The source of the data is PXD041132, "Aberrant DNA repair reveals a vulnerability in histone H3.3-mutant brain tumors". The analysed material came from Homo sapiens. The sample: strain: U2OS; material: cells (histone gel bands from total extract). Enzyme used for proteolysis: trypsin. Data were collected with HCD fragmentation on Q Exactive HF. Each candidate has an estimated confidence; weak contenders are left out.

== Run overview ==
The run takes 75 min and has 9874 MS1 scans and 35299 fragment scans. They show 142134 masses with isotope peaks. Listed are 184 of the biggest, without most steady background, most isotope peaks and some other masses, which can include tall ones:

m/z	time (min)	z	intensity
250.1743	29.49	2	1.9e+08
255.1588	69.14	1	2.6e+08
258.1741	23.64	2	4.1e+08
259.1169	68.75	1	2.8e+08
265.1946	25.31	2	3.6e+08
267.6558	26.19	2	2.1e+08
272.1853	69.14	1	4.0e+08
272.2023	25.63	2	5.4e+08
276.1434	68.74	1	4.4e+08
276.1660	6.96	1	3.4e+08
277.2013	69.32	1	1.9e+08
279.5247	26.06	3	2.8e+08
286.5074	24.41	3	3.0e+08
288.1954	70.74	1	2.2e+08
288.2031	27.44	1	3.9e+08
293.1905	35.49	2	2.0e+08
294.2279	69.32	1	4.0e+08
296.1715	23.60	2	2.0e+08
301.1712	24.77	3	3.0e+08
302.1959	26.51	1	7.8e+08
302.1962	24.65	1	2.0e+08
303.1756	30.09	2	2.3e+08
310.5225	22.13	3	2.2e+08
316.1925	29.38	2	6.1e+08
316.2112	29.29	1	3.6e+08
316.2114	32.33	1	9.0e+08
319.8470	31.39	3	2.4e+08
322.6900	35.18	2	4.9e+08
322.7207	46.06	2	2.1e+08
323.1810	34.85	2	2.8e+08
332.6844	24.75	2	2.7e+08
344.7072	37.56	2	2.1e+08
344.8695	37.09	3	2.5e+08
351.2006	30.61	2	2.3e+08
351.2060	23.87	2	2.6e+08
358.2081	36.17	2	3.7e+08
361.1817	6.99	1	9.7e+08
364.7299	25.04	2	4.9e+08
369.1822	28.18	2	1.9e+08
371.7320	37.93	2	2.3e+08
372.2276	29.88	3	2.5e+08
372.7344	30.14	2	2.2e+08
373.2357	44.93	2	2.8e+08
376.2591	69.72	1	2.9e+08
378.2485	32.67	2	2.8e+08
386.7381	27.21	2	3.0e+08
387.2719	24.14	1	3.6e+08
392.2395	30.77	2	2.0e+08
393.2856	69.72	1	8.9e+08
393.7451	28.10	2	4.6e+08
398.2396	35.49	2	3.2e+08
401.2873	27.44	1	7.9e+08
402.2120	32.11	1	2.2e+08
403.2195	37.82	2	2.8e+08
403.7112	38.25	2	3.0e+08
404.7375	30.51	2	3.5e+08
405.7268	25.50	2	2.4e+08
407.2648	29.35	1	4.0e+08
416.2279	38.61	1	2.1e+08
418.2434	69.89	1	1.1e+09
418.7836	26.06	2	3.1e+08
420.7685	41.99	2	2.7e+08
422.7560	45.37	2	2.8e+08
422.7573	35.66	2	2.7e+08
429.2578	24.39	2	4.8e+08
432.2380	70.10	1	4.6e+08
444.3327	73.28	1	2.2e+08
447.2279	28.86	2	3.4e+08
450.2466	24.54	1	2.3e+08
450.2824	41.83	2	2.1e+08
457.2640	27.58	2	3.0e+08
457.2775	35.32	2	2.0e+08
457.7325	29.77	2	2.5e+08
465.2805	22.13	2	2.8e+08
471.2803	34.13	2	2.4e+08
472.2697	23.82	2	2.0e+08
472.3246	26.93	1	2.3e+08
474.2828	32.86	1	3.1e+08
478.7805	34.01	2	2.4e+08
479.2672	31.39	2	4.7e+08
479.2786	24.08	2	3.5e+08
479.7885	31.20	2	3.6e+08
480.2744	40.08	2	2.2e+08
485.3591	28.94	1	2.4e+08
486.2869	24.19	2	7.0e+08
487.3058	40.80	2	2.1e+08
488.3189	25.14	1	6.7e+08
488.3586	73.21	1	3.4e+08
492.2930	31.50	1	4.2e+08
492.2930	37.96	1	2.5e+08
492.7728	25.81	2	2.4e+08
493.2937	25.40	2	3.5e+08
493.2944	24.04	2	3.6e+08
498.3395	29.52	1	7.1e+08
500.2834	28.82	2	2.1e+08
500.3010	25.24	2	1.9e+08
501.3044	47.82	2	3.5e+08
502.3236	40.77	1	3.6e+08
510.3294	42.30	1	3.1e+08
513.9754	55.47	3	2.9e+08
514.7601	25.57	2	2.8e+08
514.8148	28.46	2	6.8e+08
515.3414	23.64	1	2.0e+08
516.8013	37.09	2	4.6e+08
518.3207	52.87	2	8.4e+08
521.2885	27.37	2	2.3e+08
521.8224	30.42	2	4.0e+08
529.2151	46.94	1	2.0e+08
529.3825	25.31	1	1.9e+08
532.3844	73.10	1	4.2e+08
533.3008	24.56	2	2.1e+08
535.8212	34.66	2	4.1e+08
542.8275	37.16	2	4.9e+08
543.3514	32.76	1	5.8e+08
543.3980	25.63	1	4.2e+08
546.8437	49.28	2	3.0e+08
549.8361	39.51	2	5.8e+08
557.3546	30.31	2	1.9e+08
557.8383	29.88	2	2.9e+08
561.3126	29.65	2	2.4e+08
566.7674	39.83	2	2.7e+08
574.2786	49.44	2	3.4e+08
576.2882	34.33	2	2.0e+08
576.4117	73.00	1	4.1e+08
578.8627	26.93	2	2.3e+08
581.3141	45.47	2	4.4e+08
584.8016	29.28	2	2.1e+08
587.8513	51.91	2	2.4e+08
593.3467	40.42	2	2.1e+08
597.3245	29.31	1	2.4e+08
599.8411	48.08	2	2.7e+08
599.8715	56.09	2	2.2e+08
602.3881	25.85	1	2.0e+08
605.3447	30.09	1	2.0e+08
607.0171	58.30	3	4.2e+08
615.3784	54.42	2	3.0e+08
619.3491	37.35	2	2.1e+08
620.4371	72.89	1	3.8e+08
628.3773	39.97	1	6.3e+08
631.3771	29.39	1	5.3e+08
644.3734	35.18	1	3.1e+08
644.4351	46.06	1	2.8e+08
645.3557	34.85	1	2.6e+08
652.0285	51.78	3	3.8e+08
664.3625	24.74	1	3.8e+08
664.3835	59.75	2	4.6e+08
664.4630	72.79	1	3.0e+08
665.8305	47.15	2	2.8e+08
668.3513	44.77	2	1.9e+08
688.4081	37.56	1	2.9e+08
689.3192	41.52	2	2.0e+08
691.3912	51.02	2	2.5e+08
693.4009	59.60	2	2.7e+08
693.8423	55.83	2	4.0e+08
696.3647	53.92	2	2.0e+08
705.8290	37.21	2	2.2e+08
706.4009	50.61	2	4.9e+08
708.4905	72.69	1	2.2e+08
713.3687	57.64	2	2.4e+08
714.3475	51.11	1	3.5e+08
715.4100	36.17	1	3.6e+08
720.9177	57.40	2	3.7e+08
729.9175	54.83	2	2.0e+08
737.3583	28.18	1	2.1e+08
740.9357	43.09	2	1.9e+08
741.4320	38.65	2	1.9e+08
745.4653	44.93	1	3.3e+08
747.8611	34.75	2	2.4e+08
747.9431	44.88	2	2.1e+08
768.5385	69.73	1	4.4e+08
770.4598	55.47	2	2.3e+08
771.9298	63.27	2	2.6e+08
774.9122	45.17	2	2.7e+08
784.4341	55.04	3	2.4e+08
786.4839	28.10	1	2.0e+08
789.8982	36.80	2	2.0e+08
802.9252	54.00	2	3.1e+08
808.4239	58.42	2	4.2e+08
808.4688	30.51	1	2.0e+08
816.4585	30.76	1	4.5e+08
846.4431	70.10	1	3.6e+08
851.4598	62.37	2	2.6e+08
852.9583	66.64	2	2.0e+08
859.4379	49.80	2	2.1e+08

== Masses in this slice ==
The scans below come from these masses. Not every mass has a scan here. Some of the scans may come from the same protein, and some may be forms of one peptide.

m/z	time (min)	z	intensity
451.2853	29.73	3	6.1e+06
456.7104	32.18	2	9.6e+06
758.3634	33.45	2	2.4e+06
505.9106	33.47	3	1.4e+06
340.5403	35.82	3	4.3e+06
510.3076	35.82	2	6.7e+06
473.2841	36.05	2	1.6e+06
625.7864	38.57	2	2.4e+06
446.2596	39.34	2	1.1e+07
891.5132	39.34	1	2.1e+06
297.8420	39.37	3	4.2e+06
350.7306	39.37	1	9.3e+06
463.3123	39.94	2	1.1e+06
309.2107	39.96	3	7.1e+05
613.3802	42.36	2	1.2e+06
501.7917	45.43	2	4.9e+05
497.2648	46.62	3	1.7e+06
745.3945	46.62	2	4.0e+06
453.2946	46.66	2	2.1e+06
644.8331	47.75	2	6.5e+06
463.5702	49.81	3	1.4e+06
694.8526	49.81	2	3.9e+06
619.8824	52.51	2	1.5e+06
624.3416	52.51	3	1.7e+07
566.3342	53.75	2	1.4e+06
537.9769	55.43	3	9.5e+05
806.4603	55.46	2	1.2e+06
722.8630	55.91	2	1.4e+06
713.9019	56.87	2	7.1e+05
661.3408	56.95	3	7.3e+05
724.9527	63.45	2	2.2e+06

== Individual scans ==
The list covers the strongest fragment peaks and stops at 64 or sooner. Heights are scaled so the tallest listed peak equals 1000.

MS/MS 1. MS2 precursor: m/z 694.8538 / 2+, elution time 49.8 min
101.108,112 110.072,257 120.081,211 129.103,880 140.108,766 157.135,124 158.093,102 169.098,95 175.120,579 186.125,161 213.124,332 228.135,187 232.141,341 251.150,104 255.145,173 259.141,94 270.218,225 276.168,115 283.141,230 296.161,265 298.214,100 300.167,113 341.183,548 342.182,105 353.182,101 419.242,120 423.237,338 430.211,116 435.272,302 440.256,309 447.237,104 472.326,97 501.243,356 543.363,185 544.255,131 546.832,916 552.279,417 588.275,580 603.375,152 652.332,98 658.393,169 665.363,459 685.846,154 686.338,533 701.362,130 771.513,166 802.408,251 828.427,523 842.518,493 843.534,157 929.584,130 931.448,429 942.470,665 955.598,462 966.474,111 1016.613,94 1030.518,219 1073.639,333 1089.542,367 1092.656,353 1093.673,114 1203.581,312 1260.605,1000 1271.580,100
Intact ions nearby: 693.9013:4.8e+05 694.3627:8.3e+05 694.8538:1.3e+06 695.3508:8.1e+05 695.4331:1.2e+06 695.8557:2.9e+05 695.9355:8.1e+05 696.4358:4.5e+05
Possible identities:
1) KGNFNYIEFTR | very strong
Peak labels: 101.108 a1; 120.081 imm F; 158.093 y1-17; 169.098 b2-17; 175.120 y1; 186.125 b2; 259.141 y2-17; 276.168 y2; 283.141 b3-17; 300.167 b3; 419.242 a4; 423.237 y3; 430.211 b4-17; 447.237 b4; 544.255 b5-17; 552.279 y4; 665.363 y5; 685.846 prec-18^2; 686.338 prec-17^2; 828.427 y6; 942.470 y7; 966.474 b8; 1089.542 y8; 1203.581 y9; 1260.605 y10

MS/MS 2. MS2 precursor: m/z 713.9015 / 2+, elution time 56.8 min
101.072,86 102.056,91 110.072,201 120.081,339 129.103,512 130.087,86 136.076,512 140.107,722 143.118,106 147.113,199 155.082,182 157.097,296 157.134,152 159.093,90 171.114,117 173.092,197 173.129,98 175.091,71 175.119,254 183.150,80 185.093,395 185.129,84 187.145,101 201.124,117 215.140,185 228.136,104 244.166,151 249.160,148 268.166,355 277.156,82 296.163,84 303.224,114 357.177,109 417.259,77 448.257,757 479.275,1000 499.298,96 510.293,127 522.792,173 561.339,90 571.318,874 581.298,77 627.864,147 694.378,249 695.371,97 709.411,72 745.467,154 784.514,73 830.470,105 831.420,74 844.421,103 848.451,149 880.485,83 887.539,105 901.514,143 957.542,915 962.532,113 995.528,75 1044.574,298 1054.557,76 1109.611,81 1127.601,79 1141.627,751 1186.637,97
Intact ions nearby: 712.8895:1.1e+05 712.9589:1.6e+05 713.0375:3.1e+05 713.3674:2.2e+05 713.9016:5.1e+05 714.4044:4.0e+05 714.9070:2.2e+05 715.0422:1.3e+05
Possible identities:
1) ATLPSPDK(prop)LPGFK | strong
Peak labels: 120.081 imm F; 129.103 y1-18; 130.087 y1-17; 147.113 y1; 155.082 b2-18; 157.097 internal-PS-28; 173.092 b2; 185.093 internal-PS; 187.145 internal-TL-28; 215.140 internal-TL; 268.166 b3-18; 277.156 y2-17; 448.257 y4; 479.275 y8^2; 510.293 internal-PDK(prop)L; 522.792 y9^2; 561.339 y5; 571.318 y10^2; 581.298 internal-PSPDK(prop); 627.864 y11^2; 694.378 internal-PSPDK(prop)L; 745.467 y6; 848.451 b8-18; 957.542 y8; 1044.574 y9; 1141.627 y10

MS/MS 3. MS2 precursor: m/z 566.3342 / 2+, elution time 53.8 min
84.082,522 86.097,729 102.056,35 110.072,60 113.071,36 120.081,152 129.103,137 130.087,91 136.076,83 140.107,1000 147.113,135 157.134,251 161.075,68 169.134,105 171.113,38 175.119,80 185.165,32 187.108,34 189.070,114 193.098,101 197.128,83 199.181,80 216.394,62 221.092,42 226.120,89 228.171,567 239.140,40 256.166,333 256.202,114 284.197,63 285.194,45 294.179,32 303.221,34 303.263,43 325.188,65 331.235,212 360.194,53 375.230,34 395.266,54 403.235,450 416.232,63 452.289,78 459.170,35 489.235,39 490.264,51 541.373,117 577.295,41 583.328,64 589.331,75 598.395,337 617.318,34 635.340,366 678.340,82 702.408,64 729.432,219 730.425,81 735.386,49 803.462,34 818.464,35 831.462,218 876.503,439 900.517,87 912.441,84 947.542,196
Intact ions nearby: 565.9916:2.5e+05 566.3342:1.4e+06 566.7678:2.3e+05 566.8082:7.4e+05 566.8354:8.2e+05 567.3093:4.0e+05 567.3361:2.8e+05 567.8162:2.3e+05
Possible identities:
1) K(prop)AFMGPLK(prop)K | strong
Peak labels: 84.082 imm K-17; 86.097 imm L/I; 120.081 imm F; 129.103 y1-18; 130.087 y1-17; 147.113 y1; 157.134 a1; 161.075 internal-MG-28; 189.070 internal-MG; 228.171 a2; 239.140 b2-17; 256.166 b2; 331.235 y2; 395.266 internal-PLK(prop); 403.235 b3; 452.289 internal-GPLK(prop); 541.373 y4; 598.395 y5; 729.432 y6; 876.503 y7; 947.542 y8

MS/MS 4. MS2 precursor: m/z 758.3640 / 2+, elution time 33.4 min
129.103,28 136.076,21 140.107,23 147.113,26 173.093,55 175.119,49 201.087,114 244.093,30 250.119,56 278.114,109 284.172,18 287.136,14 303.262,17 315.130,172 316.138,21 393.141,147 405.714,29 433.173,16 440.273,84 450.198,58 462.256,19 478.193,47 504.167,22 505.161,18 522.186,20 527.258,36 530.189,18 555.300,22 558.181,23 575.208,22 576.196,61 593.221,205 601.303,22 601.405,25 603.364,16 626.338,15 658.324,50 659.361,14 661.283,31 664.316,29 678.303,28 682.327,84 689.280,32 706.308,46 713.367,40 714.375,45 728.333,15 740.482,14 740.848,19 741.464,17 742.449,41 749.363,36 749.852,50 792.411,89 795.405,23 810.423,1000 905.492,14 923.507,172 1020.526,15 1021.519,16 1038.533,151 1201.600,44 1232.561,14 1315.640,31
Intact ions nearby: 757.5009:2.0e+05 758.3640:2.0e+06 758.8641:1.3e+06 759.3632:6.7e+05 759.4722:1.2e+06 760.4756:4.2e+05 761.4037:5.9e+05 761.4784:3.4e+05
Possible identities:
1) AENYDIPSADRHK | very strong
Peak labels: 129.103 y1-18; 136.076 imm Y; 147.113 y1; 173.093 a2; 201.087 b2; 244.093 internal-EN; 250.119 internal-NY-28; 278.114 internal-NY; 284.172 y2; 287.136 a3; 315.130 b3; 393.141 internal-NYD; 405.714 y7^2; 440.273 y3; 450.198 a4; 462.256 y8^2; 478.193 b4; 522.186 internal-ENYD; 527.258 internal-PSADR; 555.300 y4; 575.208 b5-18; 576.196 b5-17; 593.221 b5; 601.303 y10^2; 626.338 y5; 658.324 y11^2; 664.316 internal-PSADRH; 689.280 b6-17; 706.308 b6; 713.367 y6; 749.363 prec-18^2; 749.852 prec-17^2; 792.411 y7-18; 810.423 y7; 905.492 y8-18; 923.507 y8; 1020.526 y9-18; 1038.533 y9; 1201.600 y10; 1232.561 b11; 1315.640 y11

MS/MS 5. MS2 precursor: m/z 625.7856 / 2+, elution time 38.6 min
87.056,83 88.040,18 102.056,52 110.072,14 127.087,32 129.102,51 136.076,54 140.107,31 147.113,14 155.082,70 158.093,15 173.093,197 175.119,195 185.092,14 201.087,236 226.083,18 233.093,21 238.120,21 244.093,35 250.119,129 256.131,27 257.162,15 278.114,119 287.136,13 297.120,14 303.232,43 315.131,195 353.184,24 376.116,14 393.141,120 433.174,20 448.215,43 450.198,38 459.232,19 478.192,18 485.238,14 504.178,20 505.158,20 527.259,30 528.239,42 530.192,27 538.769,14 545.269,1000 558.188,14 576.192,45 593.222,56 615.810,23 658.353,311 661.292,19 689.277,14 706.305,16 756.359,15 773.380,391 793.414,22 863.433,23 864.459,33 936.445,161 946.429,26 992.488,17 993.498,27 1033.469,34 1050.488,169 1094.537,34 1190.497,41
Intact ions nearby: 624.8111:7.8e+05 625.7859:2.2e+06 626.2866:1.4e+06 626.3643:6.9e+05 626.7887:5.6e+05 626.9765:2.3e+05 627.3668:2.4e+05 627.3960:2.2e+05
Compared with scan 4, the neutral mass is about 265.16 Da lighter. Recurring here: that scan's b2, b3, b4, b5 and b6. Shifted by that mass: scan 4's y3 to 175.119 (y1 here), y6 to 448.215 (y4 here), y7 to 545.269 (y5 here), y8 to 658.353 (y6 here), y9 to 773.380 (y7 here).
Possible identities:
1) AENYDIPSADR | very strong
Peak labels: 87.056 imm N; 88.040 imm D; 102.056 imm E; 136.076 imm Y; 158.093 y1-17; 173.093 a2; 175.119 y1; 185.092 internal-PS; 201.087 b2; 226.083 internal-EN-18; 238.120 internal-PSA-18; 244.093 internal-EN; 250.119 internal-NY-28; 256.131 internal-PSA; 278.114 internal-NY; 287.136 a3; 297.120 b3-18; 315.131 b3; 393.141 internal-NYD; 448.215 y4; 450.198 a4; 478.192 b4; 527.259 y5-18; 528.239 y5-17; 545.269 y5; 576.192 b5-17; 593.222 b5; 658.353 y6; 689.277 b6-17; 706.305 b6; 756.359 y7-17; 773.380 y7; 936.445 y8; 1033.469 y9-17; 1050.488 y9

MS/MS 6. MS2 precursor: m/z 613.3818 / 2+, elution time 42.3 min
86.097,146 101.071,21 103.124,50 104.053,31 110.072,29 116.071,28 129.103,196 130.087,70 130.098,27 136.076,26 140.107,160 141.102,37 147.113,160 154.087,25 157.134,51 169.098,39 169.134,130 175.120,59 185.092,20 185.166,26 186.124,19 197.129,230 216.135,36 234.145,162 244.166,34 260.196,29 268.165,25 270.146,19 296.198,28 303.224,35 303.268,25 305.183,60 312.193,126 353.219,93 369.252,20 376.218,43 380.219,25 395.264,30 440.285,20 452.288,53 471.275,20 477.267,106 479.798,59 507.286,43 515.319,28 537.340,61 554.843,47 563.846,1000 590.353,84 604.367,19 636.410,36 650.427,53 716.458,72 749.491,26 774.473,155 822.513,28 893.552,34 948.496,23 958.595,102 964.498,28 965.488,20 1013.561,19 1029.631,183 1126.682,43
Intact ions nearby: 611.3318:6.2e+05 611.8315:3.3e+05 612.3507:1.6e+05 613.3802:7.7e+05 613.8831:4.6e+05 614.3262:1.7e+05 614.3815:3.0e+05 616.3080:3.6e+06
Possible identities:
1) VPAK(prop)K(prop)ITAASK | strong
Peak labels: 86.097 imm L/I; 129.103 y1-18; 130.087 y1-17; 141.102 internal-PA-28; 147.113 y1; 169.098 internal-PA; 169.134 a2; 197.129 b2; 216.135 y2-18; 234.145 y2; 268.165 b3; 305.183 y3; 353.219 internal-PAK(prop); 369.252 internal-K(prop)K(prop); 376.218 y4; 440.285 internal-AK(prop)K(prop); 452.288 b4; 477.267 y5; 479.798 y8^2; 515.319 y9^2; 537.340 internal-PAK(prop)K(prop); 554.843 y10-18^2; 563.846 y10^2; 590.353 y6; 636.410 b5; 650.427 internal-PAK(prop)K(prop)I; 749.491 b6; 774.473 y7; 958.595 y8; 1029.631 y9; 1126.682 y10

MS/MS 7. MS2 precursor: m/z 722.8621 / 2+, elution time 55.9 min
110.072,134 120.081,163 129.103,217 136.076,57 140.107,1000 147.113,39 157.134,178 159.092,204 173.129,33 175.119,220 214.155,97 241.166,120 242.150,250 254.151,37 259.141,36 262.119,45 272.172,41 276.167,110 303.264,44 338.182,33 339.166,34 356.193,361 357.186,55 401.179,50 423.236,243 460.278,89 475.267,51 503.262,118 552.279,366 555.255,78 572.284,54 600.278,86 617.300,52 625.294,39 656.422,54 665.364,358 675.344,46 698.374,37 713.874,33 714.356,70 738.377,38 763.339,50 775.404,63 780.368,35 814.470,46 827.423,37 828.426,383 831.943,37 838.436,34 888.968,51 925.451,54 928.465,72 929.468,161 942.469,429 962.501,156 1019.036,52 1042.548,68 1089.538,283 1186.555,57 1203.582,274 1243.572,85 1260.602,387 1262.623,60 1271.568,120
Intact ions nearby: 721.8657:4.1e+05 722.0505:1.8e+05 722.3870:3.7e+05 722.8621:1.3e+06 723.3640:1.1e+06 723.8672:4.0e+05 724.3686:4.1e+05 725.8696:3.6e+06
Relative to scan 1, the neutral mass is about 56.02 Da heavier. Shared peaks include scan 1's y3, y4, y5, y6, y7, y8, y9 and y10. Moved by the same mass: scan 1's b3 to 356.193, b4 to 503.262.
Possible identities:
1) K(prop)GNFNYIEFTR | strong
Peak labels: 120.081 imm F; 136.076 imm Y; 157.134 a1; 175.119 y1; 214.155 a2; 242.150 b2; 259.141 y2-17; 262.119 internal-NF; 276.167 y2; 338.182 b3-18; 339.166 b3-17; 356.193 b3; 423.236 y3; 475.267 a4; 503.262 b4; 552.279 y4; 600.278 b5-17; 617.300 b5; 665.364 y5; 714.356 prec-17^2; 763.339 b6-17; 780.368 b6; 828.426 y6; 925.451 y7-17; 942.469 y7; 1089.538 y8; 1186.555 y9-17; 1203.582 y9; 1243.572 y10-17; 1260.602 y10

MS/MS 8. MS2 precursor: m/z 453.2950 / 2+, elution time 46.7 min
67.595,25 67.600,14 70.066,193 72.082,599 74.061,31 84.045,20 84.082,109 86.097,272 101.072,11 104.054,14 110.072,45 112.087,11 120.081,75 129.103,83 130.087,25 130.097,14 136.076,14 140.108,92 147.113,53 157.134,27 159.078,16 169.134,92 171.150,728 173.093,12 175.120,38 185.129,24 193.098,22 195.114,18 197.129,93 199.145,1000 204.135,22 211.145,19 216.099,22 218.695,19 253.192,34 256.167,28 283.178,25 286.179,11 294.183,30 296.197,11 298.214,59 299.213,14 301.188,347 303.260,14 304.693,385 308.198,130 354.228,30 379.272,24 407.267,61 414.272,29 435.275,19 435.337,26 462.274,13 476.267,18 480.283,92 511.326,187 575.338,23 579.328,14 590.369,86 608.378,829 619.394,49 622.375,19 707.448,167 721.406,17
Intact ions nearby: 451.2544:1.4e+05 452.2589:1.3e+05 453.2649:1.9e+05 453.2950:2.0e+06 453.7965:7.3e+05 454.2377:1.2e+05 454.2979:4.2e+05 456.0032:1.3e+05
Possible identities:
1) VVVPPLPGK | very strong
Peak labels: 70.066 imm P; 72.082 imm V; 84.082 imm K-17; 86.097 imm L/I; 129.103 y1-18; 130.087 y1-17; 147.113 y1; 169.134 internal-VP-28; 171.150 a2; 195.114 internal-PP; 197.129 internal-VP; 199.145 b2; 204.135 y2; 211.145 internal-PL; 256.167 y5^2; 283.178 y3-18; 294.183 internal-VPP; 296.197 internal-VVP; 298.214 b3; 301.188 y3; 304.693 y6^2; 308.198 internal-PPL; 354.228 y7^2; 407.267 internal-VPPL; 414.272 y4; 462.274 internal-PPLPG; 511.326 y5; 608.378 y6; 707.448 y7

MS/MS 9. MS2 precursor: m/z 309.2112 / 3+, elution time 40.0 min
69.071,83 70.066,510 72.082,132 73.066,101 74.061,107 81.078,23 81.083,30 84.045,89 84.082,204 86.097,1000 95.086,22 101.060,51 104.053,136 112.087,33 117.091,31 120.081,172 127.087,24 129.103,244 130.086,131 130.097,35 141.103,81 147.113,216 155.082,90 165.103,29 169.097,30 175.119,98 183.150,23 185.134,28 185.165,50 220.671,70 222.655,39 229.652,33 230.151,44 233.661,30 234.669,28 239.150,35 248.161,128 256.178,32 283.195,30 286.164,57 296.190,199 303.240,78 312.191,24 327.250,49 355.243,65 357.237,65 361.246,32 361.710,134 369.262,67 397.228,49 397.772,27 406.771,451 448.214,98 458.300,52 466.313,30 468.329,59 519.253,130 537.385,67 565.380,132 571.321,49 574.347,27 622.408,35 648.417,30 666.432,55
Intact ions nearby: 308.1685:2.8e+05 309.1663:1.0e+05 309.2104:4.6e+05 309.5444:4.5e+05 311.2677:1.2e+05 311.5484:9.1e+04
Possible identities:
1) IVRVPLTK | very strong
Peak labels: 70.066 imm P; 72.082 imm V; 74.061 y1^2; 84.082 imm K-17; 86.097 imm L/I; 112.087 imm R-17; 129.103 y1-18; 130.086 y1-17; 147.113 y1; 185.134 b3^2; 185.165 a2; 229.652 y4^2; 230.151 y2-18; 234.669 b4^2; 248.161 y2; 256.178 internal-VR; 283.195 b5^2; 312.191 internal-PLT; 355.243 internal-VRV; 357.237 y6^2; 361.246 y3; 369.262 b3; 406.771 y7^2; 458.300 y4; 466.313 internal-RVPL; 468.329 b4; 537.385 a5; 565.380 b5

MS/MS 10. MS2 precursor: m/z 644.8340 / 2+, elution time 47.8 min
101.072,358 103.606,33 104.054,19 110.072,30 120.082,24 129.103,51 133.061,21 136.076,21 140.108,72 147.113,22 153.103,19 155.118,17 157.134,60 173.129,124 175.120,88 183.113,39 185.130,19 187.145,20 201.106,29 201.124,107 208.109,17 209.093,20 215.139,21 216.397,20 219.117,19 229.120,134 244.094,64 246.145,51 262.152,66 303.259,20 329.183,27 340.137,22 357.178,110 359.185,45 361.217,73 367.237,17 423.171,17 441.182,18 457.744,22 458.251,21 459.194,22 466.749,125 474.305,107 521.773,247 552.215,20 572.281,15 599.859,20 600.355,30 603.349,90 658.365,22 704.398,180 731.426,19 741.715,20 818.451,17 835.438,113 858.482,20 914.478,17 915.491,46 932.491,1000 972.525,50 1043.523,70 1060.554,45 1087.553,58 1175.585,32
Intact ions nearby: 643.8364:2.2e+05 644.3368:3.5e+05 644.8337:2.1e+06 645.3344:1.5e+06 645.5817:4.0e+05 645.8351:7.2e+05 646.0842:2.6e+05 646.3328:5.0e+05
Possible identities:
1) LDQPMTEIVSR | very strong
Peak labels: 101.072 imm Q; 104.054 imm M; 175.120 y1; 201.124 a2; 229.120 b2; 244.094 internal-DQ; 262.152 y2; 329.183 a3; 357.178 b3; 361.217 y3; 457.744 y8-18^2; 459.194 internal-PMTE; 466.749 y8^2; 474.305 y4; 521.773 y9-18^2; 572.281 internal-PMTEI; 603.349 y5; 704.398 y6; 835.438 y7; 914.478 y8-18; 932.491 y8; 1043.523 y9-17; 1060.554 y9; 1175.585 y10

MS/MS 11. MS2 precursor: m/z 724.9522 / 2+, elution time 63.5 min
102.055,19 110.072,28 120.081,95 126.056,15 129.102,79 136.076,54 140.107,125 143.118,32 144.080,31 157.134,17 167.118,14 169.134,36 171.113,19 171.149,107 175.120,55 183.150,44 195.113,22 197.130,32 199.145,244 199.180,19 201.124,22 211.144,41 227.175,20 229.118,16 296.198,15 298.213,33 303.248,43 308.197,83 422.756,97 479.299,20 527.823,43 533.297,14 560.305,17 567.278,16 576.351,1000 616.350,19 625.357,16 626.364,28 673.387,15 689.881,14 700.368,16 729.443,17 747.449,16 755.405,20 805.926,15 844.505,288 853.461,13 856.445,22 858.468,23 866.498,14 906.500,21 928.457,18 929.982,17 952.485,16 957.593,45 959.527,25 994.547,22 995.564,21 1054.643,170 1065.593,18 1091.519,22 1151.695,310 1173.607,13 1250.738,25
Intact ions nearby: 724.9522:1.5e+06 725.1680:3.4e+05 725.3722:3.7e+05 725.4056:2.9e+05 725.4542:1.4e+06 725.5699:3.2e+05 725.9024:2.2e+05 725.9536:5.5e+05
Against scan 8, this peptide measures about 543.31 Da heavier. Recurring here: scan 8's b2 and b3. Moved by the same mass, divided by the ion's charge: that scan's y2 to 747.449 (y6 here), y3 to 844.505 (y7 here), y4 to 957.593 (y8 here), y5 to 1054.643 (y9 here), y5^2 to 527.823 (y9^2 here).
Possible identities:
1) VVVPPLPGK(prop)AFLR | moderate
Peak labels: 120.081 imm F; 167.118 internal-PP-28; 169.134 internal-VP-28; 171.149 a2; 175.120 y1; 183.150 internal-PL-28; 195.113 internal-PP; 197.130 internal-VP; 199.145 b2; 211.144 internal-PL; 296.198 internal-VVP; 298.213 b3; 308.197 internal-PPL; 422.756 y7^2; 479.299 y8^2; 527.823 y9^2; 576.351 y10^2; 747.449 y6; 844.505 y7; 957.593 y8; 1054.643 y9; 1151.695 y10

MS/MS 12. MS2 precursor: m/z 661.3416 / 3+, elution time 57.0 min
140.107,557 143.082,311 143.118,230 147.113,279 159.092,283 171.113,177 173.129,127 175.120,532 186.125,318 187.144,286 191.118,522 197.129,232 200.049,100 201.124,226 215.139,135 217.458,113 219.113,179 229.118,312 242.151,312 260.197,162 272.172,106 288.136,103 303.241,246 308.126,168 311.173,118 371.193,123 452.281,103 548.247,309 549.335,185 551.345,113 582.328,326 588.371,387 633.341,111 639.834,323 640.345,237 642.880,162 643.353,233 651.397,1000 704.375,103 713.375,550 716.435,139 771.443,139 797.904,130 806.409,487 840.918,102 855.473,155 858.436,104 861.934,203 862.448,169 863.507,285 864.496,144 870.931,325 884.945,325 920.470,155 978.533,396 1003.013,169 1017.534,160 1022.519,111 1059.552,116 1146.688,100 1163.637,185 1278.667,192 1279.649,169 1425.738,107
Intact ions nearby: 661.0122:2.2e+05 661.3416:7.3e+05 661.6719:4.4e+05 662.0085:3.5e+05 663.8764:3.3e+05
Possible identities:
1) AAVEWFDGKDFQGSK(prop)LK | strong
Peak labels: 143.082 b2; 147.113 y1; 159.092 imm W; 242.151 b3; 260.197 y2; 371.193 b4; 582.328 y10^2; 588.371 y5; 639.834 y11^2; 704.375 y12-18^2; 713.375 y12^2; 716.435 y6; 797.904 y13-17^2; 806.409 y13^2; 861.934 y14-18^2; 863.507 y7; 870.931 y14^2; 920.470 y15^2; 978.533 y8; 1163.637 y10; 1278.667 y11; 1425.738 y12

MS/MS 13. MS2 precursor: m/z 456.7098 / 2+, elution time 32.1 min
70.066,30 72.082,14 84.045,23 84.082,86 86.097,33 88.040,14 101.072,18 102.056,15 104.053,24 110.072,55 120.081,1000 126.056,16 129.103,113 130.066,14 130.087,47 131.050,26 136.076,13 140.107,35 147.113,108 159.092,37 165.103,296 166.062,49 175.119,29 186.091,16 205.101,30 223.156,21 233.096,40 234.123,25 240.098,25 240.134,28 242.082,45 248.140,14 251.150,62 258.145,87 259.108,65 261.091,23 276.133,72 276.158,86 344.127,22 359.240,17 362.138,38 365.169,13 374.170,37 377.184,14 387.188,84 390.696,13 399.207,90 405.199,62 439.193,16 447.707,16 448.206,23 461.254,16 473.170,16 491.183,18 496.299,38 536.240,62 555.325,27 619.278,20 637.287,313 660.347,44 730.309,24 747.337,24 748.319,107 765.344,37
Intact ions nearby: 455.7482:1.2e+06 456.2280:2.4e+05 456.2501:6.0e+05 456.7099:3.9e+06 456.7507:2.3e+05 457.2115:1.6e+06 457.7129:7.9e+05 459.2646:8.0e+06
Possible identities:
1) FQTMEEK | very strong
Peak labels: 84.045 imm E-18; 84.082 imm K-17; 101.072 imm Q; 102.056 imm E; 104.053 imm M; 120.081 imm F; 129.103 y1-18; 130.087 y1-17; 147.113 y1; 205.101 internal-TM-28; 233.096 internal-TM; 248.140 a2; 258.145 y2-18; 259.108 b2-17; 261.091 internal-ME; 276.133 b2; 276.158 y2; 344.127 internal-TME-18; 362.138 internal-TME; 374.170 y6-18^2; 377.184 b3; 387.188 y3-18; 405.199 y3; 447.707 prec-18^2; 491.183 internal-TMEE; 536.240 y4; 619.278 y5-18; 637.287 y5; 747.337 y6-18; 748.319 y6-17; 765.344 y6

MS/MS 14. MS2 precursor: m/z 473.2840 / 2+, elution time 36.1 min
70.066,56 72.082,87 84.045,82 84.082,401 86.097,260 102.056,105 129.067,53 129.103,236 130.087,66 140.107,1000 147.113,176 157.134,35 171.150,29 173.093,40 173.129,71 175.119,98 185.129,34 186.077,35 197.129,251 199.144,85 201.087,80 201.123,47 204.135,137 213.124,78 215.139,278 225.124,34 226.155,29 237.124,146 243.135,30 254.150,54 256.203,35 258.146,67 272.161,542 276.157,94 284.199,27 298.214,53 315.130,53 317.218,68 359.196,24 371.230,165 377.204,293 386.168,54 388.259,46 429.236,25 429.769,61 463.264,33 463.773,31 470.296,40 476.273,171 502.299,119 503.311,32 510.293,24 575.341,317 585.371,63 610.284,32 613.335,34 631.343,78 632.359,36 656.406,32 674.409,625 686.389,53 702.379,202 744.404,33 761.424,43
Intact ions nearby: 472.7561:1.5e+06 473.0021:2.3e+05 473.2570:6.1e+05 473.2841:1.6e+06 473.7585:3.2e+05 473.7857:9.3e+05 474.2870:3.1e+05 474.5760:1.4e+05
Possible identities:
1) SK(prop)VVVTEK | strong
Peak labels: 72.082 imm V; 84.045 imm E-18; 84.082 imm K-17; 102.056 imm E; 129.103 y1-18; 130.087 y1-17; 147.113 y1; 254.150 b2-18; 258.146 y2-18; 272.161 b2; 276.157 y2; 298.214 internal-VVV; 359.196 y3-18; 371.230 b3; 377.204 y3; 429.236 internal-VVTE; 429.769 y7^2; 470.296 b4; 476.273 y4; 575.341 y5; 674.409 y6

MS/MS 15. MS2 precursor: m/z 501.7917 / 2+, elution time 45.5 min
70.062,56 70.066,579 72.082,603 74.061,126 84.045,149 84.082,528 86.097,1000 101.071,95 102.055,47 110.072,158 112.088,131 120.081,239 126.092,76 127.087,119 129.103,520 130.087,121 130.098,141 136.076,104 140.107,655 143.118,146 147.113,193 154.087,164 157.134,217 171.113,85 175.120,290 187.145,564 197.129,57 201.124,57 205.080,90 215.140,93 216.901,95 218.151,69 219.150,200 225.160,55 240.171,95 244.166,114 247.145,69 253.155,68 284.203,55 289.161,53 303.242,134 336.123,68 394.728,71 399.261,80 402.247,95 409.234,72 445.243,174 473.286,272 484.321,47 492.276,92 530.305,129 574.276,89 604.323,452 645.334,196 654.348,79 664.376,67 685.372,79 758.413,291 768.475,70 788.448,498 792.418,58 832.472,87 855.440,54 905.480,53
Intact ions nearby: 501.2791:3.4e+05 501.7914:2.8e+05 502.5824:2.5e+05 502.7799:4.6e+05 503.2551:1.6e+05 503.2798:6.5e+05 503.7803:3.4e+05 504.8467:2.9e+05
Possible identities:
1) TLK(prop)MAINR | strong
Peak labels: 74.061 a1; 86.097 imm L/I; 112.088 imm R-17; 175.120 y1; 187.145 a2; 197.129 b2-18; 215.140 b2; 289.161 y2; 394.728 y6^2; 399.261 b3; 402.247 y3; 473.286 y4; 530.305 b4; 604.323 y5; 788.448 y6

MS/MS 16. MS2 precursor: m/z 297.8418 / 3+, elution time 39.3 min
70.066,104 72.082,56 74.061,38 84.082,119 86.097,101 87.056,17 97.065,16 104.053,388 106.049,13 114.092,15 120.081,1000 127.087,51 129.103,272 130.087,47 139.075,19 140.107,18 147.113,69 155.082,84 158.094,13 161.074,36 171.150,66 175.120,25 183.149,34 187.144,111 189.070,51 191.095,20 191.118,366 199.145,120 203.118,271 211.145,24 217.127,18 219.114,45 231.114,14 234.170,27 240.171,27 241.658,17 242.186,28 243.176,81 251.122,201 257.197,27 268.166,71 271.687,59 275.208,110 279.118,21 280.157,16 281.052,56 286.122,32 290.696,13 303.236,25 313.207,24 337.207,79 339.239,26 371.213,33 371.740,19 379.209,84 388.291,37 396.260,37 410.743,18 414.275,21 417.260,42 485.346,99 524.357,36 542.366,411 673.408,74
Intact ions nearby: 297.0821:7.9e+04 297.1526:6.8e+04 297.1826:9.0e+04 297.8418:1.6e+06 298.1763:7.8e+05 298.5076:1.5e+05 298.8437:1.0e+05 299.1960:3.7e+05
Possible identities:
1) AFMGPLKK | very strong
Peak labels: 70.066 imm P; 74.061 y1^2; 84.082 imm K-17; 86.097 imm L/I; 104.053 imm M; 120.081 imm F; 127.087 internal-GP-28; 129.103 y1-18; 130.087 y1-17; 147.113 y1; 155.082 internal-GP; 161.074 internal-MG-28; 183.149 internal-PL-28; 189.070 internal-MG; 191.118 a2; 211.145 internal-PL; 219.114 b2; 242.186 internal-LK; 243.176 y4^2; 251.122 internal-FM-28; 257.197 y2-18; 268.166 internal-GPL; 271.687 y5^2; 275.208 y2; 279.118 internal-FM; 286.122 internal-MGP; 337.207 y6^2; 339.239 internal-PLK; 388.291 y3; 396.260 internal-GPLK; 410.743 y7^2; 485.346 y4; 542.366 y5; 673.408 y6

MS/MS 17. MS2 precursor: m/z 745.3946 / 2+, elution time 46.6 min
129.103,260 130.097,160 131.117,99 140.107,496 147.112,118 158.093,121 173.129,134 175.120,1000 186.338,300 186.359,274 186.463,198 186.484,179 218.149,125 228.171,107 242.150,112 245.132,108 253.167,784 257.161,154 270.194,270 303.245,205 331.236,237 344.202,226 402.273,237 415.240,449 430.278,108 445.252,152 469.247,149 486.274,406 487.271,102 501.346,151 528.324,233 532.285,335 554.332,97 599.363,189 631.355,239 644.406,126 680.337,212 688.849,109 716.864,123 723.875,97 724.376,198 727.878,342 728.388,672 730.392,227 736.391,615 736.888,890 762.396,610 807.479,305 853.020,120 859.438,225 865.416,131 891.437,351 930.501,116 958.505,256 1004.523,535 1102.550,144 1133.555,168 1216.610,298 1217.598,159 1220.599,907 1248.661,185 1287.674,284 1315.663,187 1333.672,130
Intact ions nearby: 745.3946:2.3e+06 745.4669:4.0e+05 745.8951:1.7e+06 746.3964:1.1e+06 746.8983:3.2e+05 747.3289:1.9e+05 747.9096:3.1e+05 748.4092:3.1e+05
Possible identities:
1) LRSELEMVSGNVR | very strong
Peak labels: 158.093 y1-17; 175.120 y1; 253.167 b2-17; 257.161 y2-17; 270.194 b2; 445.252 y4; 469.247 b4-17; 486.274 b4; 532.285 y5; 631.355 y6; 680.337 y12-17^2; 688.849 y12^2; 728.388 b6; 736.391 prec-18^2; 736.888 prec-17^2; 762.396 y7; 859.438 b7; 891.437 y8; 958.505 b8; 1004.523 y9; 1102.550 b10; 1133.555 y10; 1216.610 b11; 1220.599 y11; 1287.674 a12; 1315.663 b12

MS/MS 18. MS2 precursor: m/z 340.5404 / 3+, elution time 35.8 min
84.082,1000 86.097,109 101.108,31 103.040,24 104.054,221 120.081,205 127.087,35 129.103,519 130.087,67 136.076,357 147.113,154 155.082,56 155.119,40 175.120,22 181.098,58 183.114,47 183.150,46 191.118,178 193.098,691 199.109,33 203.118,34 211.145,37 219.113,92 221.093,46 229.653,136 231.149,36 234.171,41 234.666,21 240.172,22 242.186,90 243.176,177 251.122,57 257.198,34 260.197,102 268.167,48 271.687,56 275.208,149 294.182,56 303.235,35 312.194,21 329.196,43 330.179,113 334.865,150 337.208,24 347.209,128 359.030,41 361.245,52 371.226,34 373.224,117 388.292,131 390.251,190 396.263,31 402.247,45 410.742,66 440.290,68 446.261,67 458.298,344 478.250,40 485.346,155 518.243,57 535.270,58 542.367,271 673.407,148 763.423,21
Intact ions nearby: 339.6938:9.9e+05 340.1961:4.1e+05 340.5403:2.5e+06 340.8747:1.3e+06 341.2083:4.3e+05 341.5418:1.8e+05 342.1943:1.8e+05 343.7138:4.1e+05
Against scan 16, this peptide measures about 128.10 Da heavier. Recurring here: scan 16's y3, y4, y4^2, y5, y5^2, y6, y6^2 and y7^2. Shifted by that mass: that scan's b2 to 347.209 (b3 here).
Possible identities:
1) KAFMGPLKK | very strong
Peak labels: 84.082 imm K-17; 86.097 imm L/I; 101.108 a1; 104.054 imm M; 120.081 imm F; 129.103 y1-18; 130.087 y1-17; 147.113 y1; 183.114 b2-17; 234.666 y4-17^2; 243.176 y4^2; 257.198 y2-18; 268.167 internal-GPL; 271.687 y5^2; 275.208 y2; 329.196 b3-18; 330.179 b3-17; 334.865 prec-17^3; 337.208 y6^2; 347.209 b3; 388.292 y3; 396.263 internal-GPLK; 410.742 y7^2; 446.261 y8^2; 478.250 b4; 485.346 y4; 518.243 b5-17; 535.270 b5; 542.367 y5; 673.407 y6

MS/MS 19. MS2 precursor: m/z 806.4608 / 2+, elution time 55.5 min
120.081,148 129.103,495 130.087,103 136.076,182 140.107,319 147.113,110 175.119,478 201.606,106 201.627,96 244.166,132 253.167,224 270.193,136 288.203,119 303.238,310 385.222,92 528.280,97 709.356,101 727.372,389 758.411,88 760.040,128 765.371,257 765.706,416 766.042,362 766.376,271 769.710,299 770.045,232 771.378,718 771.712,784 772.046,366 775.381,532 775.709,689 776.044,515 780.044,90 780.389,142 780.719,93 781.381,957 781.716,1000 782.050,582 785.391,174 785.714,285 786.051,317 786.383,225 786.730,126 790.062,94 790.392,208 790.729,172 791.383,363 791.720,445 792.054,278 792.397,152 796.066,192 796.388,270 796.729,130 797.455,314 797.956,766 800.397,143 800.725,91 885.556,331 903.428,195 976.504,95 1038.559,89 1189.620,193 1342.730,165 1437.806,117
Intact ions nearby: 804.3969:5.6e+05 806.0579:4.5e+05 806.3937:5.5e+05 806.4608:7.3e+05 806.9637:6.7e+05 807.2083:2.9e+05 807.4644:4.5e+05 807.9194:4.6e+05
Possible identities:
1) IRDLNDEINKLLR | strong
Peak labels: 175.119 y1; 253.167 b2-17; 270.193 b2; 288.203 y2; 385.222 b3; 709.356 b6-18; 727.372 b6; 797.455 prec-18^2; 797.956 prec-17^2; 885.556 y7; 1342.730 y11; 1437.806 b12

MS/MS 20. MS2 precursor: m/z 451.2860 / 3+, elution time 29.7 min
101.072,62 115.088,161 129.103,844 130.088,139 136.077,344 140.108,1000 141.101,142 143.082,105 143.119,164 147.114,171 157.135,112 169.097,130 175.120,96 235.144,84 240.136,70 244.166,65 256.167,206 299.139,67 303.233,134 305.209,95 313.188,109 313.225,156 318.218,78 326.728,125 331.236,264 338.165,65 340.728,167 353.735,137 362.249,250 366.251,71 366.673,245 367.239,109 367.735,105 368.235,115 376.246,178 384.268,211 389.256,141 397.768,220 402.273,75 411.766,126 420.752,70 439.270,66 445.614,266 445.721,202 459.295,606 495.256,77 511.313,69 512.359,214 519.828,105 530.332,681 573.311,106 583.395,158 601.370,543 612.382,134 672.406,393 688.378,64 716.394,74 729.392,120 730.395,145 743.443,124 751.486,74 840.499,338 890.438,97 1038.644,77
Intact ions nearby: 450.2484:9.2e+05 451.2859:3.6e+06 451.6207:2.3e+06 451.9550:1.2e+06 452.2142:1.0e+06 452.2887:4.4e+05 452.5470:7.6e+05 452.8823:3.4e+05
Possible identities: unassigned

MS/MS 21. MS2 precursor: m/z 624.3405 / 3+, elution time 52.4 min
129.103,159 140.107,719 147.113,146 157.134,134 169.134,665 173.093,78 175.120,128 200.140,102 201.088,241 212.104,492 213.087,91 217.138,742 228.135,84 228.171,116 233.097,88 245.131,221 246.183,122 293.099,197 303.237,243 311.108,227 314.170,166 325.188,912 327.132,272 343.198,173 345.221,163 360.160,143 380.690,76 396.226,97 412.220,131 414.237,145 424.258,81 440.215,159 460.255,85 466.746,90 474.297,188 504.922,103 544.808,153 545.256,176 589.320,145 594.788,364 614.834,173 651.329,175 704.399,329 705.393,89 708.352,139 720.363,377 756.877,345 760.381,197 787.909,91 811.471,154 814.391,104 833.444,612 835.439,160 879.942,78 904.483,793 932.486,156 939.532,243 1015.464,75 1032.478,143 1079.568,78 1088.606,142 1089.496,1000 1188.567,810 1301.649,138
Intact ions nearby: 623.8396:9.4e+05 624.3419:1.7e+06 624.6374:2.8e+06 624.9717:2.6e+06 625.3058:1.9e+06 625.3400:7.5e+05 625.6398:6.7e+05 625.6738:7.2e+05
Possible identities:
1) LK(prop)ERLDQPMTEIVSR | very weak
Peak labels: 175.120 y1; 466.746 y8^2; 474.297 y4; 704.399 y6; 811.471 b6; 835.439 y7; 932.486 y8; 939.532 b7

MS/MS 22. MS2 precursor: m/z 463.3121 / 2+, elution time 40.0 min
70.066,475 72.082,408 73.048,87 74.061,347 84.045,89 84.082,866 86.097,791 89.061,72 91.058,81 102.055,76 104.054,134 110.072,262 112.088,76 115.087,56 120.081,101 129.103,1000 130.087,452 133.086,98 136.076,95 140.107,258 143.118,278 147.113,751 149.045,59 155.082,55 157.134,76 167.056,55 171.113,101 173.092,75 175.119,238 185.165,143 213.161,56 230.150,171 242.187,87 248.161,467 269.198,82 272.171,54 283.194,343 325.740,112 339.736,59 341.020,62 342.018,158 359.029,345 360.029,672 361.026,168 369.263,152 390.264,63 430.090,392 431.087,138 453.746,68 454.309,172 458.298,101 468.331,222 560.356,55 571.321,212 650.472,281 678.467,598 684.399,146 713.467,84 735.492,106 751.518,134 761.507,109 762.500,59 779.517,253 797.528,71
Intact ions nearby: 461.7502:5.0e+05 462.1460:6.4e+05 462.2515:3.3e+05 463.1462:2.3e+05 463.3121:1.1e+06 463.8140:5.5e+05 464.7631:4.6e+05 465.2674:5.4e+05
The same neutral mass as scan 9, at another charge and at about the same time. The peaks in common include that scan's b3, b4, b5^2, y1, y2 and y4.
Possible identities:
1) IVRVPLTK | very strong
Peak labels: 70.066 imm P; 72.082 imm V; 74.061 imm T; 84.082 imm K-17; 86.097 imm L/I; 112.088 imm R-17; 129.103 y1-18; 130.087 y1-17; 147.113 y1; 185.165 a2; 213.161 b2; 230.150 y2-18; 248.161 y2; 283.194 b5^2; 339.736 b6^2; 369.263 b3; 390.264 b7^2; 454.309 prec-18^2; 458.298 y4; 468.331 b4; 650.472 a6; 678.467 b6; 713.467 y6; 751.518 a7; 761.507 b7-18; 779.517 b7

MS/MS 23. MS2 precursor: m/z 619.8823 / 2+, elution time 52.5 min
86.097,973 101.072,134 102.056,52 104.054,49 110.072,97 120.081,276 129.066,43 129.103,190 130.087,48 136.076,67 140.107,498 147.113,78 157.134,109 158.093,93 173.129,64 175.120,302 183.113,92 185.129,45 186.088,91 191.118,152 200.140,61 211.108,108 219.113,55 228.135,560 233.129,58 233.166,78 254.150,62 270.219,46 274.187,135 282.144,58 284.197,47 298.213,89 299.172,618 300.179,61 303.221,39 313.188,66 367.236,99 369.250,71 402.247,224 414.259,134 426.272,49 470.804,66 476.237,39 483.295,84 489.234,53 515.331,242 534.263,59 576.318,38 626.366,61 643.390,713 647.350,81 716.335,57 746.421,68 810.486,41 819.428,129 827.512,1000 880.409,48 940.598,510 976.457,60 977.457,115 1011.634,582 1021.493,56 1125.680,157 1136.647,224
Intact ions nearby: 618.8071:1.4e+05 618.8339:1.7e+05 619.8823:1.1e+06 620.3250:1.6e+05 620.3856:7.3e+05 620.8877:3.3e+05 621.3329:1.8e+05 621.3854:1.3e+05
Possible identities:
1) INALK(prop)QLQVR | strong
Peak labels: 86.097 imm L/I; 101.072 imm Q; 157.134 internal-AL-28; 158.093 y1-17; 175.120 y1; 185.129 internal-AL; 186.088 internal-NA; 200.140 a2; 211.108 b2-17; 228.135 b2; 270.219 internal-LK(prop)-28; 274.187 y2; 282.144 b3-17; 298.213 internal-LK(prop); 299.172 b3; 313.188 internal-K(prop)Q; 369.250 internal-ALK(prop); 402.247 y3; 414.259 y6^2; 426.272 internal-LK(prop)Q; 470.804 y7^2; 483.295 b8^2; 515.331 y4; 626.366 y5-17; 643.390 y5; 810.486 y6-17; 827.512 y6; 940.598 y7; 1011.634 y8; 1125.680 y9

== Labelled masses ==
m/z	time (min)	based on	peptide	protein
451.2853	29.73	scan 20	no label	-
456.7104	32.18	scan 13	FQTMEEK	RPL3
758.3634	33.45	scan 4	AENYDIPSADRHK	UBA1
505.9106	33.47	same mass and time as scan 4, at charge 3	AENYDIPSADRHK	UBA1
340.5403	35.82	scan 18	KAFMGPLKK	RPL3
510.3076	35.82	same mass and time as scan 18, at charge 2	KAFMGPLKK	RPL3
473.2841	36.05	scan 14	SK(prop)VVVTEK	NAP1L4
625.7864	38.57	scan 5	AENYDIPSADR	UBA1
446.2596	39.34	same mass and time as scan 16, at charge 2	AFMGPLKK	RPL3
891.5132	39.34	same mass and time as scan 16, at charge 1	AFMGPLKK	RPL3
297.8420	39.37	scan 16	AFMGPLKK	RPL3
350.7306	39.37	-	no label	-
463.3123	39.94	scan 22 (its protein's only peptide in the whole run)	IVRVPLTK	SGPL1 (rests on one peptide)
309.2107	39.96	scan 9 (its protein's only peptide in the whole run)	IVRVPLTK	SGPL1 (rests on one peptide)
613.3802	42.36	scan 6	VPAK(prop)K(prop)ITAASK	RPL14
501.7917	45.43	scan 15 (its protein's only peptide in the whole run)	TLK(prop)MAINR	WDSUB1 (rests on one peptide)
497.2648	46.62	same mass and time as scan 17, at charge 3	LRSELEMVSGNVR	TOM1
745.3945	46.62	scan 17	LRSELEMVSGNVR	TOM1
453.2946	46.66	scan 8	VVVPPLPGK	SNX3
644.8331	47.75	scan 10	LDQPMTEIVSR	UBA1
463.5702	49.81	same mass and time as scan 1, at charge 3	KGNFNYIEFTR	MYL12B (or a close relative)
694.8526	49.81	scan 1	KGNFNYIEFTR	MYL12B (or a close relative)
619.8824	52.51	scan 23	INALK(prop)QLQVR	NAP1L4
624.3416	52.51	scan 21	LK(prop)ERLDQPMTEIVSR (only a guess)	UBA1, if the peptide is right
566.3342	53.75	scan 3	K(prop)AFMGPLK(prop)K	RPL3
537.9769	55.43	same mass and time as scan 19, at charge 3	IRDLNDEINKLLR	ISY1
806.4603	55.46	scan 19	IRDLNDEINKLLR	ISY1
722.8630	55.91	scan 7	K(prop)GNFNYIEFTR	MYL12B (or a close relative)
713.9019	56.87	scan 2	ATLPSPDK(prop)LPGFK	UBA1
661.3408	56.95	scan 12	AAVEWFDGKDFQGSK(prop)LK	EWSR1
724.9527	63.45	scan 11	VVVPPLPGK(prop)AFLR (uncertain)	SNX3, if the peptide is right

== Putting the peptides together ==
- Scans 2, 4, 5 and 10: 4 peptides of Ubiquitin-like modifier-activating enzyme 1 (UBA1, P22314). These scans cover residues 831-843, 870-882 and 1011-1021 of its 1058 residues. Scan 21 may belong here too.
- Scans 3, 13, 16 and 18: 3 peptides of Large ribosomal subunit protein uL3 (RPL3, P39023). These scans cover residues 379-394 of its 403 residues.
- Scans 14 and 23: 2 peptides of Nucleosome assembly protein 1-like 4 (NAP1L4, Q99733). These scans cover residues 67-76 and 139-146 of its 375 residues.